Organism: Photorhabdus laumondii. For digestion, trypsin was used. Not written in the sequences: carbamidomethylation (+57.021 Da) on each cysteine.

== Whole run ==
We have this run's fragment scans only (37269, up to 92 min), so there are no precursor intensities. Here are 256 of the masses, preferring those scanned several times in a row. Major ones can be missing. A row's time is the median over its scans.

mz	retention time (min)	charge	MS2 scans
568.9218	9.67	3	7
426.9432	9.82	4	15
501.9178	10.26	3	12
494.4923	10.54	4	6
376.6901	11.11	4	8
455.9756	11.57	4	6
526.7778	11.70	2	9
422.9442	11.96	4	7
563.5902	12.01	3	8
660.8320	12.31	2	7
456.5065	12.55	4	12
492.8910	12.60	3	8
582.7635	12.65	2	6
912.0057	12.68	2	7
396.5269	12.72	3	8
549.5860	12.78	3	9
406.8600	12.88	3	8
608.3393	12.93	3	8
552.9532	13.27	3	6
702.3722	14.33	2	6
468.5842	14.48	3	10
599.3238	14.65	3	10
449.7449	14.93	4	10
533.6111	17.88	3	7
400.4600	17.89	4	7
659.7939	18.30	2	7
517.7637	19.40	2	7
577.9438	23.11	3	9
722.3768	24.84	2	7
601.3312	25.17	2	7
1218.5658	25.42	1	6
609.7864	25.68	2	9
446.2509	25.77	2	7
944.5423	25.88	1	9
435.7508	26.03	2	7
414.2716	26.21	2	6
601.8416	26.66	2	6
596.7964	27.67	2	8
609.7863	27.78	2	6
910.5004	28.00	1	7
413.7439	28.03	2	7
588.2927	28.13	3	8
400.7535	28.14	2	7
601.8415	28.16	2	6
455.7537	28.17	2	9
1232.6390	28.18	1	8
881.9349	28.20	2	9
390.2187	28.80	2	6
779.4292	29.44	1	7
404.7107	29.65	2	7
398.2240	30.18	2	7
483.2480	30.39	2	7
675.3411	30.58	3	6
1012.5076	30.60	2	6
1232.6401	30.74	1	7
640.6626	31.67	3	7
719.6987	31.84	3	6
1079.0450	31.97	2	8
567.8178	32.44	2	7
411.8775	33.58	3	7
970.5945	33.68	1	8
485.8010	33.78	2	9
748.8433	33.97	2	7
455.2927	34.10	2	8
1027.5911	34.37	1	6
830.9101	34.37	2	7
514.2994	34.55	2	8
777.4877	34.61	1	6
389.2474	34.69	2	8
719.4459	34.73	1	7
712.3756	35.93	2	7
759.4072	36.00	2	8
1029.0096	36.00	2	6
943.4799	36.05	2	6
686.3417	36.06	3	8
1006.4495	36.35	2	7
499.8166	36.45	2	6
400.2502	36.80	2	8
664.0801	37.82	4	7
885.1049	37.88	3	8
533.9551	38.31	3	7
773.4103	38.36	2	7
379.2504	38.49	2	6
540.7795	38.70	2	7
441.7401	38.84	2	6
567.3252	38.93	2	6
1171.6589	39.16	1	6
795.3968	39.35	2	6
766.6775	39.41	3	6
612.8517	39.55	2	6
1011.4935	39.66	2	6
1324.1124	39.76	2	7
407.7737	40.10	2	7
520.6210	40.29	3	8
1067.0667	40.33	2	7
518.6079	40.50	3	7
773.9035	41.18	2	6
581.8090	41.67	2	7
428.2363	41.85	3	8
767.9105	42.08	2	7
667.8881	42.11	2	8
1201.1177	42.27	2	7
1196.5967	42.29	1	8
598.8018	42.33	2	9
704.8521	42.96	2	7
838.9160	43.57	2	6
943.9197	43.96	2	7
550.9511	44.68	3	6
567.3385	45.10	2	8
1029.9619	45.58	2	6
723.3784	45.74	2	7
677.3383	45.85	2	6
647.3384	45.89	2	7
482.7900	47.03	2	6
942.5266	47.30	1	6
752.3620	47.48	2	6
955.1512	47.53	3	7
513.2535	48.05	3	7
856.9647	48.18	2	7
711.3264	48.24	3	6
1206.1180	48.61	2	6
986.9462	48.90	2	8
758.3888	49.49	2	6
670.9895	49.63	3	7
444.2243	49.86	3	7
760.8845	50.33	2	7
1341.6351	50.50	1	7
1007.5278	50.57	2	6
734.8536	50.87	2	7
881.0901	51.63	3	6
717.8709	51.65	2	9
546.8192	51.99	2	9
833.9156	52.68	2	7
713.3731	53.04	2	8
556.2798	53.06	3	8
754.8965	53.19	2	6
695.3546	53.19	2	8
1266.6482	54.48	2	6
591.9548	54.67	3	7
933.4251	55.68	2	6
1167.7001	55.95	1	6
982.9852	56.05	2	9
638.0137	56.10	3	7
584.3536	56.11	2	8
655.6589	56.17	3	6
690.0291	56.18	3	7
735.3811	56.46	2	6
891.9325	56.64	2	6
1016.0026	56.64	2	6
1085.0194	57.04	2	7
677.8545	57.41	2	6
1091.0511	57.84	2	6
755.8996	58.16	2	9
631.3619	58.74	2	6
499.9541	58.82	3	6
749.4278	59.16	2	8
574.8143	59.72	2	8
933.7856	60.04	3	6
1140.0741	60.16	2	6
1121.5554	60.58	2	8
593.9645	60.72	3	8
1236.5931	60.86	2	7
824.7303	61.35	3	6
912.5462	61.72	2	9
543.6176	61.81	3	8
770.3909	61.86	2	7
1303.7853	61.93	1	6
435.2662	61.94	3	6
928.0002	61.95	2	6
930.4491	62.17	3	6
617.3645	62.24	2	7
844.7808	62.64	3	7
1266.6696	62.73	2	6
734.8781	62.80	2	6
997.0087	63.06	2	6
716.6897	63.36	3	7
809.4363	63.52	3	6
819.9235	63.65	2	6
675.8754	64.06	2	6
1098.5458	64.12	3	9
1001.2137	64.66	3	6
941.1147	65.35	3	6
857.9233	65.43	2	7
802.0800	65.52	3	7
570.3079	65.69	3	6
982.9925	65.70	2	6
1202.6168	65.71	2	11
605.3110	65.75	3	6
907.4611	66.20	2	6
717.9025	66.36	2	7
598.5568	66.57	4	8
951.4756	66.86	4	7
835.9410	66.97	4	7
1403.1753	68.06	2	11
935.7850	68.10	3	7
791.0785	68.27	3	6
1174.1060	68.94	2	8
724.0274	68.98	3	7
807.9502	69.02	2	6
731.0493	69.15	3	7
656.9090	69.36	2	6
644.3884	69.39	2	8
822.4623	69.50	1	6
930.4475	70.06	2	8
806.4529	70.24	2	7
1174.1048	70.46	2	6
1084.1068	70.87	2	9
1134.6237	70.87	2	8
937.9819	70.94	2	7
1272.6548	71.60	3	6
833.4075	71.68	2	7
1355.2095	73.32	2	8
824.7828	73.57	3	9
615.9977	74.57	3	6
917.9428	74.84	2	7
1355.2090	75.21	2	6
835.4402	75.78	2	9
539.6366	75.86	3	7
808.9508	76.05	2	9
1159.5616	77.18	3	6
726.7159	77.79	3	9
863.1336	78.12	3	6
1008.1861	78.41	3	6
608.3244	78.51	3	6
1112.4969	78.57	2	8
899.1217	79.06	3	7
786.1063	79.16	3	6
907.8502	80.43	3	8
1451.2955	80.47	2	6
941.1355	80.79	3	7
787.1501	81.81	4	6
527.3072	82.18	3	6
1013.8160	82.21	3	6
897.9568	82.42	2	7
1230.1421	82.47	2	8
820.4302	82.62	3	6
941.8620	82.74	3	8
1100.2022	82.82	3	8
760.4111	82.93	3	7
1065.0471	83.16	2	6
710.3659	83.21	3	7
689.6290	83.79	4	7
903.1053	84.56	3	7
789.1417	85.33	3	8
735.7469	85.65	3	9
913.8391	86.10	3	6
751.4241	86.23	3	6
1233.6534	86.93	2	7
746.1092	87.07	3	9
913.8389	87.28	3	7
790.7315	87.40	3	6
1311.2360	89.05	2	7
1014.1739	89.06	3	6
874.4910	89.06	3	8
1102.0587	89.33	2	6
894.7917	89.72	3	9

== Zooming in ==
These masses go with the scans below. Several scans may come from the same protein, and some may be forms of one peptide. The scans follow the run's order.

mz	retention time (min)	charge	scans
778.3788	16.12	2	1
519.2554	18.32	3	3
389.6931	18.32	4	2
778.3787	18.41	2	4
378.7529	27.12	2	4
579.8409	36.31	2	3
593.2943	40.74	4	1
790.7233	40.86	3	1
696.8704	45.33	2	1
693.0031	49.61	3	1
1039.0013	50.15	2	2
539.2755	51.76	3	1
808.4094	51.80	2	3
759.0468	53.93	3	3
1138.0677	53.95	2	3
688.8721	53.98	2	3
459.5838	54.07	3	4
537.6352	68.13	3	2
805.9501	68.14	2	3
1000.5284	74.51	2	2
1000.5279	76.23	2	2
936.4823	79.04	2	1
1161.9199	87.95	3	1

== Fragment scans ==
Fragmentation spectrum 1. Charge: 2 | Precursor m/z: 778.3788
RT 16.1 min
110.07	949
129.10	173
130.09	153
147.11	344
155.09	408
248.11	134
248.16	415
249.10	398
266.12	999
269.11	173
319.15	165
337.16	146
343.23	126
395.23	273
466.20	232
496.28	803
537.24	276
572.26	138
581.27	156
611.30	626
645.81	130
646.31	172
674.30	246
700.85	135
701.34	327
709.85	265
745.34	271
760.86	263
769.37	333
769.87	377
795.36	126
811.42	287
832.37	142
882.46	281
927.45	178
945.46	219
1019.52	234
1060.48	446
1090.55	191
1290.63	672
Peptide matches:
* HQAEAHASIDTFTK, probability 99%
Source protein: Transcription termination/antitermination protein NusA (nusA, A0A6L9JKR9)
Explained peaks: Imm-H at 110.07, y1-H2O at 129.10, y1-NH3 at 130.09, y1 at 147.11, b2-H2O at 248.11, y2 at 248.16, b2-NH3 at 249.10, b2 at 266.12, b3-H2O at 319.15, b3 at 337.16, y3 at 395.23, b4 at 466.20, y4 at 496.28, b5 at 537.24, b11-H2O^2 at 572.26, b11^2 at 581.27, y5 at 611.30, a6 at 646.31, b6 at 674.30, y13-H2O^2 at 700.85, y13-NH3^2 at 701.34, y13^2 at 709.85, b7 at 745.34, parent-H2O^2 at 769.37, parent-H2O^2 isotope at 769.87, y7 at 811.42, b8 at 832.37, y8 at 882.46, b9-H2O at 927.45, b9 at 945.46, y9 at 1019.52, b10 at 1060.48, y10 at 1090.55, y12 at 1290.63

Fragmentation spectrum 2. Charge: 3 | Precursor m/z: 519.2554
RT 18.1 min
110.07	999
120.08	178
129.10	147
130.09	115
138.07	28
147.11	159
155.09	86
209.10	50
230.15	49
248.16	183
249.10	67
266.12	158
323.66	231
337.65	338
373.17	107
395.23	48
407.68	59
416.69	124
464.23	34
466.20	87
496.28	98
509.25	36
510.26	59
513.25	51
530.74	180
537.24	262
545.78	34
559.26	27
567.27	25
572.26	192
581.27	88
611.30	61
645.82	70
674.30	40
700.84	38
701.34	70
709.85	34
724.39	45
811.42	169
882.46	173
The same neutral mass as scan 1, in a different charge state, but 2 min later. Shared peaks include that scan's y1, y2, y3, y4, y5, y7, y8 and y13^2.
Peptide matches:
* HQAEAHASIDTFTK, probability 99%
Source protein: Transcription termination/antitermination protein NusA (nusA, A0A6L9JKR9)
Explained peaks: Imm-H at 110.07, Imm-F at 120.08, y1-H2O at 129.10, y1-NH3 at 130.09, y1 at 147.11, int. AH at 209.10, y2-H2O at 230.15, y2 at 248.16, b2-NH3 at 249.10, b2 at 266.12, b6^2 at 337.65, b7^2 at 373.17, y3 at 395.23, b8-H2O^2 at 407.68, b8^2 at 416.69, b9-H2O^2 at 464.23, b4 at 466.20, y4 at 496.28, a5 at 509.25, y9^2 at 510.26, parent-H2O^3 at 513.25, b10^2 at 530.74, b5 at 537.24, y10^2 at 545.78, b11-H2O^2 at 572.26, b11^2 at 581.27, y5 at 611.30, y12^2 at 645.82, b6 at 674.30, y13-H2O^2 at 700.84, y13-NH3^2 at 701.34, y13^2 at 709.85, y6 at 724.39, y7 at 811.42, y8 at 882.46

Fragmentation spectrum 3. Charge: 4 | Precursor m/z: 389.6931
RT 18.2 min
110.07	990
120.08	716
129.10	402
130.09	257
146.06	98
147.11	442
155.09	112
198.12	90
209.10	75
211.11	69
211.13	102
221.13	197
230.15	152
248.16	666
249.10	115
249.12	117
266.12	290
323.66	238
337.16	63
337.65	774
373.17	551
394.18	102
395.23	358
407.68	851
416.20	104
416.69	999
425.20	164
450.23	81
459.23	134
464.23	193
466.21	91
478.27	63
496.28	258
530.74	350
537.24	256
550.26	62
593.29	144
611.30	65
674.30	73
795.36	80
Same neutral mass as scan 1, at another charge, but 2 min later. The peaks in common include scan 1's b4, b5, b6, y1, y2, y3, y4 and y5.
Peptide matches:
* HQAEAHASIDTFTK, probability 99%
Source protein: Transcription termination/antitermination protein NusA (nusA, A0A6L9JKR9)
Explained peaks: Imm-H at 110.07, Imm-F at 120.08, y1-H2O at 129.10, y1-NH3 at 130.09, y1 at 147.11, y3^2 at 198.12, int. AH at 209.10, int. TF-CO at 221.13, y2-H2O at 230.15, y2 at 248.16, b2-NH3 at 249.10, int. TF at 249.12, b2 at 266.12, b3 at 337.16, b6^2 at 337.65, b7^2 at 373.17, y3 at 395.23, b8-H2O^2 at 407.68, b8^2 at 416.69, b9-H2O^2 at 464.23, b4 at 466.21, y4-H2O at 478.27, y4 at 496.28, b10^2 at 530.74, b5 at 537.24, y5-H2O at 593.29, y5 at 611.30, b6 at 674.30

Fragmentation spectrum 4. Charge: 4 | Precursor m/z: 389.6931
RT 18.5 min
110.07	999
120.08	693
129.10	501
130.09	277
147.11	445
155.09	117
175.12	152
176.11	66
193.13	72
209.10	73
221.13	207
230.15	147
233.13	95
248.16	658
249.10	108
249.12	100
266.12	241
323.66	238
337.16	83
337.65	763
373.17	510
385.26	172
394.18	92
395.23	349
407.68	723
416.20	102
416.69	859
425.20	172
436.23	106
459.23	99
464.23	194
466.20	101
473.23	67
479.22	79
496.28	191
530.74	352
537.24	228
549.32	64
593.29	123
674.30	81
The same precursor as scan 3 and at about the same time. Shared peaks include that scan's b6^2, b7^2, b8^2, b10^2, y1, y2, y3 and y4.
Peptide matches:
* HQAEAHASIDTFTK, probability 99%
Source protein: Transcription termination/antitermination protein NusA (nusA, A0A6L9JKR9)
Explained peaks: Imm-H at 110.07, Imm-F at 120.08, y1-H2O at 129.10, y1-NH3 at 130.09, y1 at 147.11, int. AH at 209.10, int. TF-CO at 221.13, y2-H2O at 230.15, y2 at 248.16, b2-NH3 at 249.10, int. TF at 249.12, b2 at 266.12, b3 at 337.16, b6^2 at 337.65, b7^2 at 373.17, y3 at 395.23, b8-H2O^2 at 407.68, b8^2 at 416.69, b9-H2O^2 at 464.23, b4 at 466.20, b9^2 at 473.23, y4 at 496.28, b10^2 at 530.74, b5 at 537.24, y5-H2O at 593.29, b6 at 674.30

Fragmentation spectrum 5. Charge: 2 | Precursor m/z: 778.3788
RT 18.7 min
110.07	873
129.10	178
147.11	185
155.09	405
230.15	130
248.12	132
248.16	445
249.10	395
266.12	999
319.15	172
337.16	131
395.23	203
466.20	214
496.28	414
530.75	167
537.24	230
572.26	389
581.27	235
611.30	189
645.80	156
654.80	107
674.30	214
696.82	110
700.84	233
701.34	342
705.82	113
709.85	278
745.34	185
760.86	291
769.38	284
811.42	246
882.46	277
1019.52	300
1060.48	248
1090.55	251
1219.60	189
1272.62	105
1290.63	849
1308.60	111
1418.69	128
Same precursor as scan 1, but 3 min later. The peaks in common include scan 1's y4, y5, y7, y8, y9, y10, y12 and y13^2.
Peptide matches:
* HQAEAHASIDTFTK, probability 99%
Source protein: Transcription termination/antitermination protein NusA (nusA, A0A6L9JKR9)
Explained peaks: Imm-H at 110.07, y1-H2O at 129.10, y1 at 147.11, y2-H2O at 230.15, b2-H2O at 248.12, y2 at 248.16, b2-NH3 at 249.10, b2 at 266.12, b3-H2O at 319.15, b3 at 337.16, y3 at 395.23, b4 at 466.20, y4 at 496.28, b10^2 at 530.75, b5 at 537.24, b11-H2O^2 at 572.26, b11^2 at 581.27, y5 at 611.30, b12^2 at 654.80, b6 at 674.30, b13-NH3^2 at 696.82, y13-H2O^2 at 700.84, y13-NH3^2 at 701.34, y13^2 at 709.85, b7 at 745.34, parent-H2O^2 at 769.38, y7 at 811.42, y8 at 882.46, y9 at 1019.52, b10 at 1060.48, y10 at 1090.55, y11 at 1219.60, y12-H2O at 1272.62, y12 at 1290.63, b12 at 1308.60, y13 at 1418.69

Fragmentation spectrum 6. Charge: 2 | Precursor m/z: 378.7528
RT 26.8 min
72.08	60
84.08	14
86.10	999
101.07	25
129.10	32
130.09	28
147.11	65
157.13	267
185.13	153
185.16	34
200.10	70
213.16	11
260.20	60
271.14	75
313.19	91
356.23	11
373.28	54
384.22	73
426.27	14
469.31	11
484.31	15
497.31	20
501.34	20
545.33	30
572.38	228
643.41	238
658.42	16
Peptide matches:
* LAAQLLK, probability 99%
Source protein: Transcription termination/antitermination protein NusA (nusA, A0A6L9JKR9)
Explained peaks: Imm-K-NH3 at 84.08, Imm-L/I at 86.10, Imm-Q at 101.07, y1-H2O at 129.10, y1-NH3 at 130.09, y1 at 147.11, a2 at 157.13, b2 at 185.13, int. AQ at 200.10, y2 at 260.20, int. AAQ at 271.14, int. AQL at 313.19, a4 at 356.23, y3 at 373.28, b4 at 384.22, int. AQLL at 426.27, a5 at 469.31, y4-NH3 at 484.31, b5 at 497.31, y4 at 501.34, y5 at 572.38, y6 at 643.41

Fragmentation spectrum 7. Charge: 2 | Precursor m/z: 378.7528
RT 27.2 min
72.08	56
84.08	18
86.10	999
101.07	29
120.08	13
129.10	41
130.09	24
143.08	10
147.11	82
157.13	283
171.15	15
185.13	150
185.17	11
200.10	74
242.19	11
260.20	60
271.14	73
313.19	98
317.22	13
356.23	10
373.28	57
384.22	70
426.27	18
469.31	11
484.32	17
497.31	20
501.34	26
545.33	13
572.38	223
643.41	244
Same precursor as scan 6 and at about the same time. Recurring here: that scan's b4, b5, y1, y2, y3, y4, y5 and y6.
Peptide matches:
* LAAQLLK, probability 99%
Source protein: Transcription termination/antitermination protein NusA (nusA, A0A6L9JKR9)
Explained peaks: Imm-K-NH3 at 84.08, Imm-L/I at 86.10, Imm-Q at 101.07, y1-H2O at 129.10, y1-NH3 at 130.09, int. AA at 143.08, y1 at 147.11, a2 at 157.13, b2 at 185.13, int. AQ at 200.10, y2-H2O at 242.19, y2 at 260.20, int. AAQ at 271.14, int. AQL at 313.19, a4 at 356.23, y3 at 373.28, b4 at 384.22, int. AQLL at 426.27, a5 at 469.31, y4-NH3 at 484.32, b5 at 497.31, y4 at 501.34, y5 at 572.38, y6 at 643.41

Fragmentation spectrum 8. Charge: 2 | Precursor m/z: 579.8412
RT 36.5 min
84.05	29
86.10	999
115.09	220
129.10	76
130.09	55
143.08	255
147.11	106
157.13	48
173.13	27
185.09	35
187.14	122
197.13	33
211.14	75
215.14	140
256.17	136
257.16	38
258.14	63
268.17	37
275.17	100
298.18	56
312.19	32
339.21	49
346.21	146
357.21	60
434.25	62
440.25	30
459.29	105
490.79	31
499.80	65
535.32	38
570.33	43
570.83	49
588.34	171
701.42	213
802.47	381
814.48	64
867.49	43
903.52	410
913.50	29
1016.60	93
Peptide matches:
* AALTTLELAQK, probability 99%
Source protein: Transcription termination/antitermination protein NusA (nusA, A0A6L9JKR9)
Explained peaks: Imm-E-H2O at 84.05, Imm-L/I at 86.10, a2 at 115.09, y1-H2O at 129.10, y1-NH3 at 130.09, b2 at 143.08, y1 at 147.11, int. LT-CO at 187.14, int. LT-H2O at 197.13, int. LT at 215.14, b3 at 256.17, y2-H2O at 257.16, y2-NH3 at 258.14, y2 at 275.17, b4-H2O at 339.21, y3 at 346.21, b4 at 357.21, b5-H2O at 440.25, y4 at 459.29, y9-H2O^2 at 499.80, y10-H2O^2 at 535.32, y5-H2O at 570.33, parent-H2O^2 at 570.83, y5 at 588.34, y6 at 701.42, y7 at 802.47, y8 at 903.52, y9 at 1016.60

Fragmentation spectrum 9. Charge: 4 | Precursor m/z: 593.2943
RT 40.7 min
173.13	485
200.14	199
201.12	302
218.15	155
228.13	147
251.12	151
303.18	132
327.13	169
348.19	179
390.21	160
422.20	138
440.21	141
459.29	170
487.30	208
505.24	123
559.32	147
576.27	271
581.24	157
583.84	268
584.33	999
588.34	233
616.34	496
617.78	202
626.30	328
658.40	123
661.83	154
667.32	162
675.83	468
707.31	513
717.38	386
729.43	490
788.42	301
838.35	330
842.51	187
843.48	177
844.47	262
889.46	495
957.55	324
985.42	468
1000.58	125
Peptide matches:
* HRGDDKWELNVMTAEELQAK, probability 90%
Source protein: Transcription termination/antitermination protein NusA (nusA, A0A6L9JKR9)
Explained peaks: y2-H2O at 200.14, y2-NH3 at 201.12, y2 at 218.15, y4 at 459.29, b5 at 581.24, y5 at 588.34, b10-NH3^2 at 617.78, b10^2 at 626.30, b11-NH3^2 at 667.32, b11^2 at 675.83, y6 at 717.38, y7 at 788.42, y8 at 889.46
Looks chimeric with: QGGTLLEAIQR, 2+, precursor 593.33. Ions: y2 at 303.18, y4 at 487.30, y5 at 616.34, y6 at 729.43, y7 at 842.51, y9 at 1000.58

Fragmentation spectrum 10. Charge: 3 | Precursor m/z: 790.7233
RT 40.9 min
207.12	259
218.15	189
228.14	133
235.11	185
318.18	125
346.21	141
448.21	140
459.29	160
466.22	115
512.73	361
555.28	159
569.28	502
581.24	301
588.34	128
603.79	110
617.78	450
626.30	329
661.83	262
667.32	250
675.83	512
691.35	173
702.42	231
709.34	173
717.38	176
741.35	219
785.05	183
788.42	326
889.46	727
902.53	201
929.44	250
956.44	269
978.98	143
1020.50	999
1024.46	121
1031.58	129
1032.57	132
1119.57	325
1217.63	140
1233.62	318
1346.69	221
Same neutral mass as scan 9, in a different charge state and at about the same time. Shared peaks include that scan's b5, b10^2, b11^2, y4, y5, y6, y7 and y8.
Peptide matches:
* HRGDDKWELNVMTAEELQAK, probability 99%
Source protein: Transcription termination/antitermination protein NusA (nusA, A0A6L9JKR9)
Explained peaks: y3 at 346.21, b7^2 at 448.21, y4 at 459.29, b4 at 466.22, b8^2 at 512.73, b9^2 at 569.28, b5 at 581.24, y5 at 588.34, b10-NH3^2 at 617.78, b10^2 at 626.30, b11-NH3^2 at 667.32, b11^2 at 675.83, b6 at 709.34, y6 at 717.38, b12^2 at 741.35, parent-NH3^3 at 785.05, y7 at 788.42, y8 at 889.46, b16^2 at 956.44, y9 at 1020.50, b8 at 1024.46, y10 at 1119.57, y11 at 1233.62, y12 at 1346.69
Looks chimeric with: AYEDAETVTGIINGK, 2+, precursor 790.89. Ions: y3 at 318.18, y7 at 702.42, y9 at 902.53, y10 at 1031.58, y12 at 1217.63

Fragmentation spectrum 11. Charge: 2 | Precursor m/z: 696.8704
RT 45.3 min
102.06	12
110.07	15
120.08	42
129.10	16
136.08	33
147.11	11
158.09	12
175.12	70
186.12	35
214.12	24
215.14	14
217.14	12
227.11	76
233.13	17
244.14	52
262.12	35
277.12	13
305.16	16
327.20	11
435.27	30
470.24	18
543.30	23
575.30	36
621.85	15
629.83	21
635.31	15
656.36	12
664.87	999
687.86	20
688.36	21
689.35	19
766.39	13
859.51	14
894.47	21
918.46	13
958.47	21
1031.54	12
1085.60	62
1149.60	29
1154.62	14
Peptide matches:
* SRPEM[Oxidation]LVELFR, probability 90%
Source protein: Transcription termination/antitermination protein NusA (nusA, A0A6L9JKR9)
Explained peaks: Imm-E at 102.06, Imm-F at 120.08, y1-NH3 at 158.09, y1 at 175.12, b2-NH3 at 227.11, b2 at 244.14, y2-NH3 at 305.16, y3 at 435.27, b4 at 470.24, y9-CH4SO^2 at 543.30, y9^2 at 575.30, parent-CH4SO^2 at 664.87, parent-H2O^2 at 687.86, parent-NH3^2 at 688.36, y7-CH4SO at 859.51, b8-CH4SO at 894.47, b8 at 958.47, y9-CH4SO at 1085.60, y9 at 1149.60, b10-CH4SO at 1154.62

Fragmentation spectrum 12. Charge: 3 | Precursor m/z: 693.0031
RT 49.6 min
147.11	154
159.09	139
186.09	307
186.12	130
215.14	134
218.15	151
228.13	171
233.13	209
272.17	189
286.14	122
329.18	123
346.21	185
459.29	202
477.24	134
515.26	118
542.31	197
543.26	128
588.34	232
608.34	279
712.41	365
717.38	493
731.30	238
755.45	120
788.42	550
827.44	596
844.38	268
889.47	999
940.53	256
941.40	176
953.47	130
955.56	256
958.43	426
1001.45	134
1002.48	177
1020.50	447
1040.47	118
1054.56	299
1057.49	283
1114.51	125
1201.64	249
Against scan 10, the neutral mass is about 293.16 Da lighter. Shared peaks include that scan's y3, y4, y5, y6, y7, y8 and y9. Shifted by that mass: scan 10's b8 to 731.30 (b6 here).
Peptide matches:
* GDDKWELNVMTAEELQAK, probability 99%
Source protein: Transcription termination/antitermination protein NusA (nusA, A0A6L9JKR9)
Explained peaks: y1 at 147.11, Imm-W at 159.09, y2 at 218.15, int. LN at 228.13, y3-NH3 at 329.18, y3 at 346.21, y4 at 459.29, int. WELN at 543.26, y5 at 588.34, y6 at 717.38, b6 at 731.30, y7 at 788.42, b7 at 844.38, y8 at 889.47, b8-NH3 at 941.40, b8 at 958.43, y9 at 1020.50, b9-NH3 at 1040.47, b9 at 1057.49

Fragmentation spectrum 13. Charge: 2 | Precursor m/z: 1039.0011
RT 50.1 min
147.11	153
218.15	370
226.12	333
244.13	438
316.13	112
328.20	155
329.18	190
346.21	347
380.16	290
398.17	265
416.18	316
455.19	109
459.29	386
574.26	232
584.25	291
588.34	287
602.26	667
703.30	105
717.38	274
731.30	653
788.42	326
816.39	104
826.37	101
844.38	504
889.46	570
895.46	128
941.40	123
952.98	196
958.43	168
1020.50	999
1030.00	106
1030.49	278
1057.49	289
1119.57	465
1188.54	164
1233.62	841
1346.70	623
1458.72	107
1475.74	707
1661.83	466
The same neutral mass as scan 12, at another charge and at about the same time. The peaks in common include scan 12's y2, y3, y4, y5, y6, y7, y8 and y9.
Peptide matches:
* GDDKWELNVMTAEELQAK, probability 99%
Source protein: Transcription termination/antitermination protein NusA (nusA, A0A6L9JKR9)
Explained peaks: y1 at 147.11, y2 at 218.15, int. DK at 244.13, int. WE at 316.13, y3-H2O at 328.20, y3-NH3 at 329.18, y3 at 346.21, b4-H2O at 398.17, b4 at 416.18, y4 at 459.29, a5 at 574.26, b5-H2O at 584.25, y5 at 588.34, b5 at 602.26, a6 at 703.30, y6 at 717.38, b6 at 731.30, y7 at 788.42, a7 at 816.39, b7-H2O at 826.37, b7 at 844.38, y8 at 889.46, y15^2 at 895.46, b8-NH3 at 941.40, y16^2 at 952.98, b8 at 958.43, y9 at 1020.50, parent-H2O^2 at 1030.00, parent-NH3^2 at 1030.49, b9 at 1057.49, y10 at 1119.57, b10 at 1188.54, y11 at 1233.62, y12 at 1346.70, y13-NH3 at 1458.72, y13 at 1475.74, y14 at 1661.83

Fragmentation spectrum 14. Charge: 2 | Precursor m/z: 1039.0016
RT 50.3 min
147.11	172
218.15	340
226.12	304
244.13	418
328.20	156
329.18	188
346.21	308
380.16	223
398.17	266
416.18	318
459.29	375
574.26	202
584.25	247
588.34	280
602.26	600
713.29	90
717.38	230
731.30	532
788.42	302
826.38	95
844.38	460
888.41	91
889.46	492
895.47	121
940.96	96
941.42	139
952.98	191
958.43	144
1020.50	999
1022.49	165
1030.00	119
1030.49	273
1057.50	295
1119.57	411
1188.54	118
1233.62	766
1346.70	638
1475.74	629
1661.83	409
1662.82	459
The same precursor as scan 13 and at about the same time. The peaks in common include that scan's y9, y10, y11, y12, y13, y14, y15^2 and y16^2.
Peptide matches:
* GDDKWELNVMTAEELQAK, probability 99%
Source protein: Transcription termination/antitermination protein NusA (nusA, A0A6L9JKR9)
Explained peaks: y1 at 147.11, y2 at 218.15, int. DK at 244.13, y3-H2O at 328.20, y3-NH3 at 329.18, y3 at 346.21, b4-H2O at 398.17, b4 at 416.18, y4 at 459.29, a5 at 574.26, b5-H2O at 584.25, y5 at 588.34, b5 at 602.26, b6-H2O at 713.29, y6 at 717.38, b6 at 731.30, y7 at 788.42, b7-H2O at 826.38, b7 at 844.38, y8 at 889.46, y15^2 at 895.47, y16^2 at 952.98, b8 at 958.43, y9 at 1020.50, parent-H2O^2 at 1030.00, parent-NH3^2 at 1030.49, b9 at 1057.50, y10 at 1119.57, b10 at 1188.54, y11 at 1233.62, y12 at 1346.70, y13 at 1475.74, y14 at 1661.83, y14 isotope at 1662.82

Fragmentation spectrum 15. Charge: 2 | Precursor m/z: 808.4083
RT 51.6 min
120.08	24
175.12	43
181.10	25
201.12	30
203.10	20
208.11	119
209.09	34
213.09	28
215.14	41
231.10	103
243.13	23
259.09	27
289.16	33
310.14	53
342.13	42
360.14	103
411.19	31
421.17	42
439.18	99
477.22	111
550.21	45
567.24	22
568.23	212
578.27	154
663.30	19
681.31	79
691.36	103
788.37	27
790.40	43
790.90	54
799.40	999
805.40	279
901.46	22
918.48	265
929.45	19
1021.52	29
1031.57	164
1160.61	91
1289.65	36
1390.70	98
Peptide matches:
* QPTEELLNLTGMNR, probability 99%
Source protein: Transcription termination/antitermination protein NusA (nusA, A0A6L9JKR9)
Explained peaks: y1 at 175.12, int. TE-CO at 203.10, b2-H2O at 208.11, b2-NH3 at 209.09, int. TE-H2O at 213.09, int. LT at 215.14, int. TE at 231.10, int. EL at 243.13, int. EE at 259.09, y2 at 289.16, b3-NH3 at 310.14, int. TEE-H2O at 342.13, int. TEE at 360.14, b4-NH3 at 439.18, y4 at 477.22, b5-H2O at 567.24, b5-NH3 at 568.23, y5 at 578.27, b6-NH3 at 681.31, y6 at 691.36, y7-NH3 at 788.37, parent-H2O^2 at 799.40, y7 at 805.40, y8-NH3 at 901.46, y8 at 918.48, b9-NH3 at 1021.52, y9 at 1031.57, y10 at 1160.61, y11 at 1289.65, y12 at 1390.70

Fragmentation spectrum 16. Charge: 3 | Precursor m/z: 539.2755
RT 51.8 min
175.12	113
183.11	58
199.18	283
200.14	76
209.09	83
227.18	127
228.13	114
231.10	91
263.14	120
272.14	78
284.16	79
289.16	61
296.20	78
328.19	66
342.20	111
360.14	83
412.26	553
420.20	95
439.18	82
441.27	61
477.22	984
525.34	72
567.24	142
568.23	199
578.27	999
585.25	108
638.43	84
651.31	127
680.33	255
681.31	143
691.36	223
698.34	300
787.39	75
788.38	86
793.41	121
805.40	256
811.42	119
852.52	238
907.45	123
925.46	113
Same neutral mass as scan 15, in a different charge state and at about the same time. Shared peaks include scan 15's y1, y2, y4, y5, y6 and y7.
Peptide matches:
* QPTEELLNLTGMNR, probability 99%
Source protein: Transcription termination/antitermination protein NusA (nusA, A0A6L9JKR9)
Explained peaks: y1 at 175.12, int. LN-CO at 200.14, b2-NH3 at 209.09, int. LN at 228.13, int. TE at 231.10, y2-NH3 at 272.14, y2 at 289.16, int. TEE at 360.14, y3 at 420.20, b4-NH3 at 439.18, y4 at 477.22, b5-H2O at 567.24, b5-NH3 at 568.23, y5 at 578.27, b5 at 585.25, b6-H2O at 680.33, b6-NH3 at 681.31, y6 at 691.36, b6 at 698.34, y7-H2O at 787.39, y7-NH3 at 788.38, b7-H2O at 793.41, y7 at 805.40, b7 at 811.42, b8-H2O at 907.45, b8 at 925.46
Looks chimeric with: ILDVLIPPAK, 2+, precursor 539.85. Ions: b2 at 227.18, b3 at 342.20, y4 at 412.26, b4 at 441.27, y5 at 525.34, y6 at 638.43, y8 at 852.52

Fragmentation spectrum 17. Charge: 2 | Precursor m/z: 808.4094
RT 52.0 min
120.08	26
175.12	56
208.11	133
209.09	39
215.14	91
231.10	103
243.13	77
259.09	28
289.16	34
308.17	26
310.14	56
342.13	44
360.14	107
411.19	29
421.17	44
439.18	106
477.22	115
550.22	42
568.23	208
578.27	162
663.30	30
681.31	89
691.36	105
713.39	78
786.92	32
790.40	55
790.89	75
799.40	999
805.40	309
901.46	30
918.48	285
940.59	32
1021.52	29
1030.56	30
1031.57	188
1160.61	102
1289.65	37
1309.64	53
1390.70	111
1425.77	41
Same neutral mass as scan 16, at another charge and at about the same time. The peaks in common include that scan's y1, y2, y4, y5, y6 and y7.
Peptide matches:
* QPTEELLNLTGMNR, probability 99%
Source protein: Transcription termination/antitermination protein NusA (nusA, A0A6L9JKR9)
Explained peaks: y1 at 175.12, b2-H2O at 208.11, b2-NH3 at 209.09, int. LT at 215.14, int. TE at 231.10, int. EL at 243.13, int. EE at 259.09, y2 at 289.16, b3-NH3 at 310.14, int. TEE-H2O at 342.13, int. TEE at 360.14, b4-NH3 at 439.18, y4 at 477.22, b5-NH3 at 568.23, y5 at 578.27, b6-NH3 at 681.31, y6 at 691.36, parent-H2O^2 at 799.40, y7 at 805.40, y8-NH3 at 901.46, y8 at 918.48, b9-NH3 at 1021.52, y9 at 1031.57, y10 at 1160.61, y11 at 1289.65, b12-H2O at 1309.64, y12 at 1390.70

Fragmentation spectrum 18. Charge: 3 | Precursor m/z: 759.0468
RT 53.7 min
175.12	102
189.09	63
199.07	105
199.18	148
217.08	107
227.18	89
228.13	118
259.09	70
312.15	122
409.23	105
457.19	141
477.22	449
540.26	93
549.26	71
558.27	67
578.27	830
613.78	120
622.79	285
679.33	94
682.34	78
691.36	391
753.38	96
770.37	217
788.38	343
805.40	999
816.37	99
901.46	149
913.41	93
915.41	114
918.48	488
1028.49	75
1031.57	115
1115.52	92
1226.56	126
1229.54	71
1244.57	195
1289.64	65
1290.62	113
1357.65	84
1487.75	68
Compared with scan 16, this peptide measures about 659.31 Da heavier. Recurring here: scan 16's y1, y4, y5, y6 and y7. Moved by the same mass: that scan's b5 to 1244.57 (b11 here), b6 to 1357.65 (b12 here).
Peptide matches:
* ESLSDKQPTEELLNLTGMNR, probability 99%
Source protein: Transcription termination/antitermination protein NusA (nusA, A0A6L9JKR9)
Explained peaks: y1 at 175.12, a2 at 189.09, b2-H2O at 199.07, int. LL-CO at 199.18, b2 at 217.08, int. LL at 227.18, int. LN at 228.13, int. EE at 259.09, b3-H2O at 312.15, int. PTEE at 457.19, y4 at 477.22, b10-H2O^2 at 549.26, b10^2 at 558.27, y5 at 578.27, b11-H2O^2 at 613.78, b11^2 at 622.79, b12^2 at 679.33, y6 at 691.36, parent-NH3^3 at 753.38, b7-H2O at 770.37, b7 at 788.38, y7 at 805.40, y8-NH3 at 901.46, y8 at 918.48, y9 at 1031.57, b10 at 1115.52, b11-H2O at 1226.56, b11 at 1244.57, b12 at 1357.65, y13 at 1487.75

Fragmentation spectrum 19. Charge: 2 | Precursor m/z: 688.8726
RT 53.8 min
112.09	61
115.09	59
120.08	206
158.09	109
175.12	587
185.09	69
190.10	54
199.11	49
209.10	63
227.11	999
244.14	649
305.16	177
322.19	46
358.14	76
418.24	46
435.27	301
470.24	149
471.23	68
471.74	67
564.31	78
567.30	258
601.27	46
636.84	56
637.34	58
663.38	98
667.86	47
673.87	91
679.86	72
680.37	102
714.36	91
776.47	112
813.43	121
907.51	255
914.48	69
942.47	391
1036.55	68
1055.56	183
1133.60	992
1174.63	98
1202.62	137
Against scan 11, this peptide measures about 16.00 Da lighter. Recurring here: scan 11's b2, b4, y1 and y3. Moved by the same mass, divided by the ion's charge: scan 11's b8 to 942.47, y9 to 1133.60, y9^2 to 567.30.
Peptide matches:
* SRPEMLVELFR, probability 99%
Source protein: Transcription termination/antitermination protein NusA (nusA, A0A6L9JKR9)
Explained peaks: Imm-R-NH3 at 112.09, Imm-F at 120.08, y1-NH3 at 158.09, y1 at 175.12, b2-NH3 at 227.11, b2 at 244.14, y2-NH3 at 305.16, y2 at 322.19, int. PEM at 358.14, y3-NH3 at 418.24, y3 at 435.27, b4 at 470.24, int. PEML at 471.23, b8^2 at 471.74, y4 at 564.31, y9^2 at 567.30, b5 at 601.27, y10-NH3^2 at 636.84, y10-NH3^2 isotope at 637.34, y5 at 663.38, parent-H2O^2 at 679.86, parent-H2O^2 isotope at 680.37, b6 at 714.36, y6 at 776.47, b7 at 813.43, y7 at 907.51, a8 at 914.48, b8 at 942.47, y8 at 1036.55, b9 at 1055.56, y9 at 1133.60, a10 at 1174.63, b10 at 1202.62

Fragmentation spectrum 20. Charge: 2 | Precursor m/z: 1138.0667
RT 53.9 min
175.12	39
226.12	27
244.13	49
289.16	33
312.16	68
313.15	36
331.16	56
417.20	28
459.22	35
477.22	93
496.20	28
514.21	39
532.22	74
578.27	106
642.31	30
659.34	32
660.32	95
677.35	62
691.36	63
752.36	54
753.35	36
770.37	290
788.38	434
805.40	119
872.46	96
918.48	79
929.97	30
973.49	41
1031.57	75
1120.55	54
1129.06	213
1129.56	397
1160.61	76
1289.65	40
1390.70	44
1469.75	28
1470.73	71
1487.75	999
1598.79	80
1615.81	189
Same neutral mass as scan 18, in a different charge state and at about the same time. The peaks in common include that scan's y1, y4, y5, y6, y7, y8, y9 and y13.
Peptide matches:
* ESLSDKQPTEELLNLTGMNR, probability 99%
Source protein: Transcription termination/antitermination protein NusA (nusA, A0A6L9JKR9)
Explained peaks: y1 at 175.12, int. QP at 226.12, int. DK at 244.13, y2 at 289.16, b3-H2O at 312.16, int. SDK-H2O at 313.15, int. SDK at 331.16, b4 at 417.20, y4-H2O at 459.22, y4 at 477.22, b5-H2O at 514.21, b5 at 532.22, y5 at 578.27, b6-H2O at 642.31, b6 at 660.32, y6 at 691.36, b7-H2O at 770.37, b7 at 788.38, y7 at 805.40, y15^2 at 872.46, y8 at 918.48, y16^2 at 929.97, y17^2 at 973.49, y9 at 1031.57, parent-H2O^2 at 1129.06, parent-NH3^2 at 1129.56, y10 at 1160.61, y11 at 1289.65, y12 at 1390.70, y13-H2O at 1469.75, b13 at 1470.73, y13 at 1487.75, y14-NH3 at 1598.79, y14 at 1615.81

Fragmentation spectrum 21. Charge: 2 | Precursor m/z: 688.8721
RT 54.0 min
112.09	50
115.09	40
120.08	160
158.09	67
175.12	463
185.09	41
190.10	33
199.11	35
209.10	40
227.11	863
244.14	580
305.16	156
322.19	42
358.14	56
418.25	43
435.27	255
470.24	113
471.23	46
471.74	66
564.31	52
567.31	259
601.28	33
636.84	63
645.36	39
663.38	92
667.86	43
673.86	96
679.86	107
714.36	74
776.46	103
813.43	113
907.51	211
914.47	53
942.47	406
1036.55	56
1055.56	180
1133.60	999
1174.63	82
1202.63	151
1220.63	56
The same precursor as scan 19 and at about the same time. Shared peaks include that scan's y3, y4, y5, y6, y7, y8, y9 and y9^2.
Peptide matches:
* SRPEMLVELFR, probability 99%
Source protein: Transcription termination/antitermination protein NusA (nusA, A0A6L9JKR9)
Explained peaks: Imm-R-NH3 at 112.09, Imm-F at 120.08, y1-NH3 at 158.09, y1 at 175.12, b2-NH3 at 227.11, b2 at 244.14, y2-NH3 at 305.16, y2 at 322.19, int. PEM at 358.14, y3-NH3 at 418.25, y3 at 435.27, b4 at 470.24, int. PEML at 471.23, b8^2 at 471.74, y4 at 564.31, y9^2 at 567.31, b5 at 601.28, y10-NH3^2 at 636.84, y10^2 at 645.36, y5 at 663.38, parent-H2O^2 at 679.86, b6 at 714.36, y6 at 776.46, b7 at 813.43, y7 at 907.51, a8 at 914.47, b8 at 942.47, y8 at 1036.55, b9 at 1055.56, y9 at 1133.60, a10 at 1174.63, b10 at 1202.63

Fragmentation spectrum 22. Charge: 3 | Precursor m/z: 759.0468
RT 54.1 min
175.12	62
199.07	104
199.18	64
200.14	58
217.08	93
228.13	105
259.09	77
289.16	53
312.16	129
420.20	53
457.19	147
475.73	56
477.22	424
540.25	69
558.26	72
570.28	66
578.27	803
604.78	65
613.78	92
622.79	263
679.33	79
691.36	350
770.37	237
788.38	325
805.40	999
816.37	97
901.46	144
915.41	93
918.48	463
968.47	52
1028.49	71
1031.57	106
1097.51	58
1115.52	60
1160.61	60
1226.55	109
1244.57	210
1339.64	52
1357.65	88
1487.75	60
The same precursor as scan 18 and at about the same time. Recurring here: that scan's y1, y4, y5, y6, y7, y8, y9 and y13.
Peptide matches:
* ESLSDKQPTEELLNLTGMNR, probability 99%
Source protein: Transcription termination/antitermination protein NusA (nusA, A0A6L9JKR9)
Explained peaks: y1 at 175.12, b2-H2O at 199.07, int. LN-CO at 200.14, b2 at 217.08, int. LN at 228.13, int. EE at 259.09, y2 at 289.16, b3-H2O at 312.16, y3 at 420.20, int. PTEE at 457.19, y4 at 477.22, b10^2 at 558.26, int. PTEEL at 570.28, y5 at 578.27, b11-H2O^2 at 613.78, b11^2 at 622.79, b12^2 at 679.33, y6 at 691.36, b7-H2O at 770.37, b7 at 788.38, y7 at 805.40, y8-NH3 at 901.46, y8 at 918.48, b9-H2O at 968.47, y9 at 1031.57, b10-H2O at 1097.51, b10 at 1115.52, y10 at 1160.61, b11-H2O at 1226.55, b11 at 1244.57, b12-H2O at 1339.64, b12 at 1357.65, y13 at 1487.75

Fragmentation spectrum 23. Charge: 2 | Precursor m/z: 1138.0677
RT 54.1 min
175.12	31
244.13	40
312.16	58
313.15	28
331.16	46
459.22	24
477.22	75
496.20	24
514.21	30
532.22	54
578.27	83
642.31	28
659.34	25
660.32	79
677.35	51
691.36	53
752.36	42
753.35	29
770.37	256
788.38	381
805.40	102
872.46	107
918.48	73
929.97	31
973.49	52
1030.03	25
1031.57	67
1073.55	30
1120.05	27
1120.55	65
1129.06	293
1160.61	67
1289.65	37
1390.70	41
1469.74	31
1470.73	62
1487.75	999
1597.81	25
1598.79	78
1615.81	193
The same precursor as scan 20 and at about the same time. Recurring here: that scan's y10, y11, y12, y13, y14, y15^2, y16^2 and y17^2.
Peptide matches:
* ESLSDKQPTEELLNLTGMNR, probability 99%
Source protein: Transcription termination/antitermination protein NusA (nusA, A0A6L9JKR9)
Explained peaks: y1 at 175.12, int. DK at 244.13, b3-H2O at 312.16, int. SDK-H2O at 313.15, int. SDK at 331.16, y4-H2O at 459.22, y4 at 477.22, b5-H2O at 514.21, b5 at 532.22, y5 at 578.27, b6-H2O at 642.31, b6 at 660.32, y6 at 691.36, b7-H2O at 770.37, b7 at 788.38, y7 at 805.40, y15^2 at 872.46, y8 at 918.48, y16^2 at 929.97, y17^2 at 973.49, y18^2 at 1030.03, y9 at 1031.57, y19^2 at 1073.55, parent-H2O^2 at 1129.06, y10 at 1160.61, y11 at 1289.65, y12 at 1390.70, y13-H2O at 1469.74, b13 at 1470.73, y13 at 1487.75, y14-H2O at 1597.81, y14-NH3 at 1598.79, y14 at 1615.81

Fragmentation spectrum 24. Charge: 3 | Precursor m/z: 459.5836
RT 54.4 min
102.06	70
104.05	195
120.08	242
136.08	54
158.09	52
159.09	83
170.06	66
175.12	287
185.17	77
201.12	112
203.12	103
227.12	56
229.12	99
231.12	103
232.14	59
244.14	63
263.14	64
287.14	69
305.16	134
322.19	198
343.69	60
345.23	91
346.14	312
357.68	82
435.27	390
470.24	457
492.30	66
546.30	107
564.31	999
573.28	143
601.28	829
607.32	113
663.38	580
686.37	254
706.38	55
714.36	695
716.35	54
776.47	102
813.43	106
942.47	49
The same neutral mass as scan 21, in a different charge state and at about the same time. The peaks in common include scan 21's b7, b8, y1, y2, y3, y4, y5 and y6.
Peptide matches:
* SRPEMLVELFR, probability 99%
Source protein: Transcription termination/antitermination protein NusA (nusA, A0A6L9JKR9)
Explained peaks: Imm-E at 102.06, Imm-M at 104.05, Imm-F at 120.08, y1-NH3 at 158.09, y1 at 175.12, int. VE-CO at 201.12, b2-NH3 at 227.12, int. VE at 229.12, b2 at 244.14, y2-NH3 at 305.16, y2 at 322.19, b6^2 at 357.68, y3 at 435.27, b4 at 470.24, y4-H2O at 546.30, y4 at 564.31, a5 at 573.28, b5 at 601.28, y5 at 663.38, a6 at 686.37, b6 at 714.36, y6 at 776.47, b7 at 813.43, b8 at 942.47

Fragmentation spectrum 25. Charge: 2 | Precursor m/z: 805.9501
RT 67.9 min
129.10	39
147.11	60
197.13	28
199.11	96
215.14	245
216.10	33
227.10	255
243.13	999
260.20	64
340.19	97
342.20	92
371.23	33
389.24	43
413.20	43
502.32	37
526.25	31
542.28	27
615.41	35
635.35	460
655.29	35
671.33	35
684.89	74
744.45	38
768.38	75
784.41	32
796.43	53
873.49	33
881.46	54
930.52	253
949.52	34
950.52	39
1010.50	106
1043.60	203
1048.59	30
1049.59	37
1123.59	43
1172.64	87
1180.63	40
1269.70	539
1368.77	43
Peptide matches:
* IEVPEIGEELIEIK, probability 99%
Source protein: Transcription termination/antitermination protein NusA (nusA, A0A6L9JKR9)
Explained peaks: y1-H2O at 129.10, y1 at 147.11, int. VP at 197.13, int. PE-CO at 199.11, a2 at 215.14, int. PE at 227.10, b2 at 243.13, y2 at 260.20, int. PEI at 340.19, b3 at 342.20, y3-H2O at 371.23, y3 at 389.24, y4 at 502.32, int. PEIGE at 526.25, y5 at 615.41, y11^2 at 635.35, int. PEIGEE at 655.29, y12^2 at 684.89, y6 at 744.45, y7 at 873.49, y8 at 930.52, y9 at 1043.60, y10 at 1172.64, y11 at 1269.70, y12 at 1368.77

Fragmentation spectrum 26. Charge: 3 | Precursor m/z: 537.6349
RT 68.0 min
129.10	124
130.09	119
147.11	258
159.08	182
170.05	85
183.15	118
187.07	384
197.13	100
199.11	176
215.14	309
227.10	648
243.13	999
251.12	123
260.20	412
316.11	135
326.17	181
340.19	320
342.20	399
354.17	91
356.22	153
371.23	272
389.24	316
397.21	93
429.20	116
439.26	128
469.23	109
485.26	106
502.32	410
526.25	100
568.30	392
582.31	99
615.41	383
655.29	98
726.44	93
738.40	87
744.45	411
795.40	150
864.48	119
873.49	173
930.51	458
Same neutral mass as scan 25, at another charge and at about the same time. Recurring here: scan 25's y1, y2, y3, y4, y5, y6, y7 and y8.
Peptide matches:
* IEVPEIGEELIEIK, probability 99%
Source protein: Transcription termination/antitermination protein NusA (nusA, A0A6L9JKR9)
Explained peaks: y1-H2O at 129.10, y1-NH3 at 130.09, y1 at 147.11, int. GE-CO at 159.08, int. GE at 187.07, int. VP at 197.13, int. PE-CO at 199.11, a2 at 215.14, int. PE at 227.10, b2 at 243.13, y2 at 260.20, int. GEE at 316.11, int. EVP at 326.17, int. PEI at 340.19, b3 at 342.20, int. ELI at 356.22, y3-H2O at 371.23, y3 at 389.24, int. PEIG at 397.21, int. EIGE at 429.20, b4 at 439.26, int. EELI at 485.26, y4 at 502.32, int. PEIGE at 526.25, b5 at 568.30, y5 at 615.41, int. PEIGEE at 655.29, y6-H2O at 726.44, b7 at 738.40, y6 at 744.45, y7 at 873.49, y8 at 930.51

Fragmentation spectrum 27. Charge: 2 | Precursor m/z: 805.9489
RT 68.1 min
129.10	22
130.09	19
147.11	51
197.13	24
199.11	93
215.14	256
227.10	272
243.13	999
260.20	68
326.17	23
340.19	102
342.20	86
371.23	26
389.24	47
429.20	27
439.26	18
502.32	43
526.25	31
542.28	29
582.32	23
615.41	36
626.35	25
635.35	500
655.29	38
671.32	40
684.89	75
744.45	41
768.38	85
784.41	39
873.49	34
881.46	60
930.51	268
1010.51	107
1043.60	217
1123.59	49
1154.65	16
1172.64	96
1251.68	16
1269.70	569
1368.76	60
Same neutral mass as scan 26, at another charge and at about the same time. The peaks in common include that scan's y1, y2, y3, y4, y5, y6, y7 and y8.
Peptide matches:
* IEVPEIGEELIEIK, probability 99%
Source protein: Transcription termination/antitermination protein NusA (nusA, A0A6L9JKR9)
Explained peaks: y1-H2O at 129.10, y1-NH3 at 130.09, y1 at 147.11, int. VP at 197.13, int. PE-CO at 199.11, a2 at 215.14, int. PE at 227.10, b2 at 243.13, y2 at 260.20, int. EVP at 326.17, int. PEI at 340.19, b3 at 342.20, y3-H2O at 371.23, y3 at 389.24, int. EIGE at 429.20, b4 at 439.26, y4 at 502.32, int. PEIGE at 526.25, y5 at 615.41, y11-H2O^2 at 626.35, y11^2 at 635.35, int. PEIGEE at 655.29, y12^2 at 684.89, y6 at 744.45, y7 at 873.49, y8 at 930.51, y9 at 1043.60, y10 at 1172.64, y11-H2O at 1251.68, y11 at 1269.70, y12 at 1368.76

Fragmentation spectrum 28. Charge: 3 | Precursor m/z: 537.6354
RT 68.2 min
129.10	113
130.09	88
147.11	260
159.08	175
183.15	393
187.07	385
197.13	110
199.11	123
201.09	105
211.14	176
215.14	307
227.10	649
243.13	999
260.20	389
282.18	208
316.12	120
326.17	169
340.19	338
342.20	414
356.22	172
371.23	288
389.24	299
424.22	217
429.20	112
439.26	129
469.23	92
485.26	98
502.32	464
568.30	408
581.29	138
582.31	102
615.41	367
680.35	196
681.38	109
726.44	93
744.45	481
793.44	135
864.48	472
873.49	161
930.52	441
Same neutral mass as scan 27, at another charge and at about the same time. Shared peaks include that scan's y1, y2, y3, y4, y5, y6, y7 and y8.
Peptide matches:
* IEVPEIGEELIEIK, probability 99%
Source protein: Transcription termination/antitermination protein NusA (nusA, A0A6L9JKR9)
Explained peaks: y1-H2O at 129.10, y1-NH3 at 130.09, y1 at 147.11, int. GE-CO at 159.08, int. GE at 187.07, int. VP at 197.13, int. PE-CO at 199.11, a2 at 215.14, int. PE at 227.10, b2 at 243.13, y2 at 260.20, int. GEE at 316.12, int. EVP at 326.17, int. PEI at 340.19, b3 at 342.20, int. ELI at 356.22, y3-H2O at 371.23, y3 at 389.24, int. EIGE at 429.20, b4 at 439.26, int. EELI at 485.26, y4 at 502.32, b5 at 568.30, y5 at 615.41, b6 at 681.38, y6-H2O at 726.44, y6 at 744.45, y7 at 873.49, y8 at 930.52

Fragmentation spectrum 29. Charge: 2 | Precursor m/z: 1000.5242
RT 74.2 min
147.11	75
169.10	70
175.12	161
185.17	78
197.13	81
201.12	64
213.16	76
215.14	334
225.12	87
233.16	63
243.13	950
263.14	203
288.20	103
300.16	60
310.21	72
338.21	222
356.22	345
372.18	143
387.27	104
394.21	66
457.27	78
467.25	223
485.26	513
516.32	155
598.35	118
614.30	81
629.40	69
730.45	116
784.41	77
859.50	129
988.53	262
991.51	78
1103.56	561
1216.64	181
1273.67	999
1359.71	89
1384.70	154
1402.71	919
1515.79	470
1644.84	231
Peptide matches:
* ELLEIEGLDEETIEVLR, probability 99%
Source protein: Transcription termination/antitermination protein NusA (nusA, A0A6L9JKR9)
Explained peaks: y1 at 175.12, int. VL-CO at 185.17, int. VL at 213.16, a2 at 215.14, b2-H2O at 225.12, b2 at 243.13, y2 at 288.20, int. IEG at 300.16, b3-H2O at 338.21, b3 at 356.22, int. EIE at 372.18, y3 at 387.27, a4 at 457.27, b4-H2O at 467.25, b4 at 485.26, y4 at 516.32, b5 at 598.35, y5 at 629.40, y6 at 730.45, b7 at 784.41, y7 at 859.50, y8 at 988.53, y9 at 1103.56, y10 at 1216.64, y11 at 1273.67, y12-H2O at 1384.70, y12 at 1402.71, y13 at 1515.79, y14 at 1644.84

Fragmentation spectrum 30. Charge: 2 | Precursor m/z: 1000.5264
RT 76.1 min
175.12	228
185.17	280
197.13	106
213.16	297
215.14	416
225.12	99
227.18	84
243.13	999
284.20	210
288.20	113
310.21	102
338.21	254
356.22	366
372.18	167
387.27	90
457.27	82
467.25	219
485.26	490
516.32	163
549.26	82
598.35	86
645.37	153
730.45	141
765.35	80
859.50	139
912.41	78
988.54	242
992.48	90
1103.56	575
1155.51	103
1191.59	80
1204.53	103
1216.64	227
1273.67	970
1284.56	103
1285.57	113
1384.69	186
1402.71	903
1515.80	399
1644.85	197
The same precursor as scan 29, but 2 min later. Recurring here: that scan's y7, y8, y9, y10, y11, y12, y13 and y14.
Peptide matches:
* ELLEIEGLDEETIEVLR, probability 99%
Source protein: Transcription termination/antitermination protein NusA (nusA, A0A6L9JKR9)
Explained peaks: y1 at 175.12, int. VL-CO at 185.17, int. VL at 213.16, a2 at 215.14, b2-H2O at 225.12, int. LL at 227.18, b2 at 243.13, y2 at 288.20, b3-H2O at 338.21, b3 at 356.22, int. EIE at 372.18, y3 at 387.27, a4 at 457.27, b4-H2O at 467.25, b4 at 485.26, y4 at 516.32, b5 at 598.35, y6 at 730.45, y7 at 859.50, y8 at 988.54, y9 at 1103.56, y10 at 1216.64, y11 at 1273.67, y12-H2O at 1384.69, y12 at 1402.71, y13 at 1515.80, y14 at 1644.85

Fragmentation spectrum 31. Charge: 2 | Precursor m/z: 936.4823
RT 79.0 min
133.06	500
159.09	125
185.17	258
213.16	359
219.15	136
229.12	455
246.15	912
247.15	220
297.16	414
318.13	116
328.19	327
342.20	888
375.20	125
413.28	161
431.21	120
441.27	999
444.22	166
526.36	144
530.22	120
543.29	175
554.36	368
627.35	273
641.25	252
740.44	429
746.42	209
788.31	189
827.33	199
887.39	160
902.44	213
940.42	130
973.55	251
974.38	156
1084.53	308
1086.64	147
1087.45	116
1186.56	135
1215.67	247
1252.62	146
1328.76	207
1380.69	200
Peptide matches:
* IDIVLWDDNPAQFVIN, probability 99%
Source protein: Transcription termination/antitermination protein NusA (nusA, A0A6L9JKR9)
Explained peaks: y1 at 133.06, Imm-W at 159.09, int. IV-CO at 185.17, int. IV at 213.16, int. FV-CO at 219.15, b2 at 229.12, y2 at 246.15, int. FV at 247.15, int. PAQ at 297.16, y3-NH3 at 328.19, b3 at 342.20, int. QFV at 375.20, a4 at 413.28, b4 at 441.27, int. PAQF at 444.22, a5 at 526.36, int. LWDD at 530.22, int. PAQFV at 543.29, b5 at 554.36, b6 at 740.44, b9 at 1084.53, b11 at 1252.62, b12 at 1380.69

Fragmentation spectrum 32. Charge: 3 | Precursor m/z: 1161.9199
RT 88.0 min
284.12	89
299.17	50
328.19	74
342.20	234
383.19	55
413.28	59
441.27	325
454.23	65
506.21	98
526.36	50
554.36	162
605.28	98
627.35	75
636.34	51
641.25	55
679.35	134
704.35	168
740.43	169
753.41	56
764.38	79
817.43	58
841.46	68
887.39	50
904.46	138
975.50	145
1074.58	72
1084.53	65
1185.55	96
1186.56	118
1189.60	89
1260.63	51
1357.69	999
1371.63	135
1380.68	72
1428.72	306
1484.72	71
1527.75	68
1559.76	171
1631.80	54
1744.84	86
Against scan 31, this peptide measures about 1611.79 Da heavier. Recurring here: scan 31's b3, b4, b5, b6, b9 and b12. Shifted by that mass: that scan's y1 to 1744.84 (y17 here).
Peptide matches:
* IDIVLWDDNPAQFVINAMAPADVASIVVDEDK, probability 99%
Source protein: Transcription termination/antitermination protein NusA (nusA, A0A6L9JKR9)
Explained peaks: int. PAD at 284.12, int. INA at 299.17, int. DIV at 328.19, b3 at 342.20, int. PADV at 383.19, a4 at 413.28, b4 at 441.27, int. PADVA at 454.23, y4 at 506.21, a5 at 526.36, b5 at 554.36, y5 at 605.28, y13^2 at 679.35, y6 at 704.35, b6 at 740.43, y7 at 817.43, y8 at 904.46, y9 at 975.50, y10 at 1074.58, b9 at 1084.53, y11 at 1189.60, y12 at 1260.63, y13 at 1357.69, b12 at 1380.68, y14 at 1428.72, b13 at 1527.75, y15 at 1559.76, y17 at 1744.84

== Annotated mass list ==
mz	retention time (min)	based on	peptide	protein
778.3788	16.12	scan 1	HQAEAHASIDTFTK	nusA
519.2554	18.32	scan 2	HQAEAHASIDTFTK	nusA
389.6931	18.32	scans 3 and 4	HQAEAHASIDTFTK	nusA
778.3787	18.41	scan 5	HQAEAHASIDTFTK	nusA
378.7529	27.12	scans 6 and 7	LAAQLLK	nusA
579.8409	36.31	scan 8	AALTTLELAQK	nusA
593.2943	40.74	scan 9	HRGDDKWELNVMTAEELQAK	nusA
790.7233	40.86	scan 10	HRGDDKWELNVMTAEELQAK	nusA
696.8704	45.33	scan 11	SRPEM[Oxidation]LVELFR	nusA
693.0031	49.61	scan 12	GDDKWELNVMTAEELQAK	nusA
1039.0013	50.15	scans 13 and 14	GDDKWELNVMTAEELQAK	nusA
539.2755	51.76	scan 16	QPTEELLNLTGMNR	nusA
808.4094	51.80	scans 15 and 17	QPTEELLNLTGMNR	nusA
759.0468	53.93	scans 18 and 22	ESLSDKQPTEELLNLTGMNR	nusA
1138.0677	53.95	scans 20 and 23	ESLSDKQPTEELLNLTGMNR	nusA
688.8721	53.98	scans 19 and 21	SRPEMLVELFR	nusA
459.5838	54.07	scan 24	SRPEMLVELFR	nusA
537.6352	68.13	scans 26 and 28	IEVPEIGEELIEIK	nusA
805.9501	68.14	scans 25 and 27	IEVPEIGEELIEIK	nusA
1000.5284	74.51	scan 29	ELLEIEGLDEETIEVLR	nusA
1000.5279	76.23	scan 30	ELLEIEGLDEETIEVLR	nusA
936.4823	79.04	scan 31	IDIVLWDDNPAQFVIN	nusA
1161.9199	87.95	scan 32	IDIVLWDDNPAQFVINAMAPADVASIVVDEDK	nusA

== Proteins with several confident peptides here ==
- Scans 1, 2, 3, 4, 5, 6, 7, 8, 9, 10, 11, 12, 13, 14, 15, 16, 17, 18, 19, 20, 21, 22, 23, 24, 25, 26, 27, 28, 29, 30, 31 and 32: 12 peptides of Transcription termination/antitermination protein NusA (nusA, A0A6L9JKR9). These scans cover residues 200-224, 271-302, 327-333, 335-368, 398-414 and 419-449 of its 502 residues.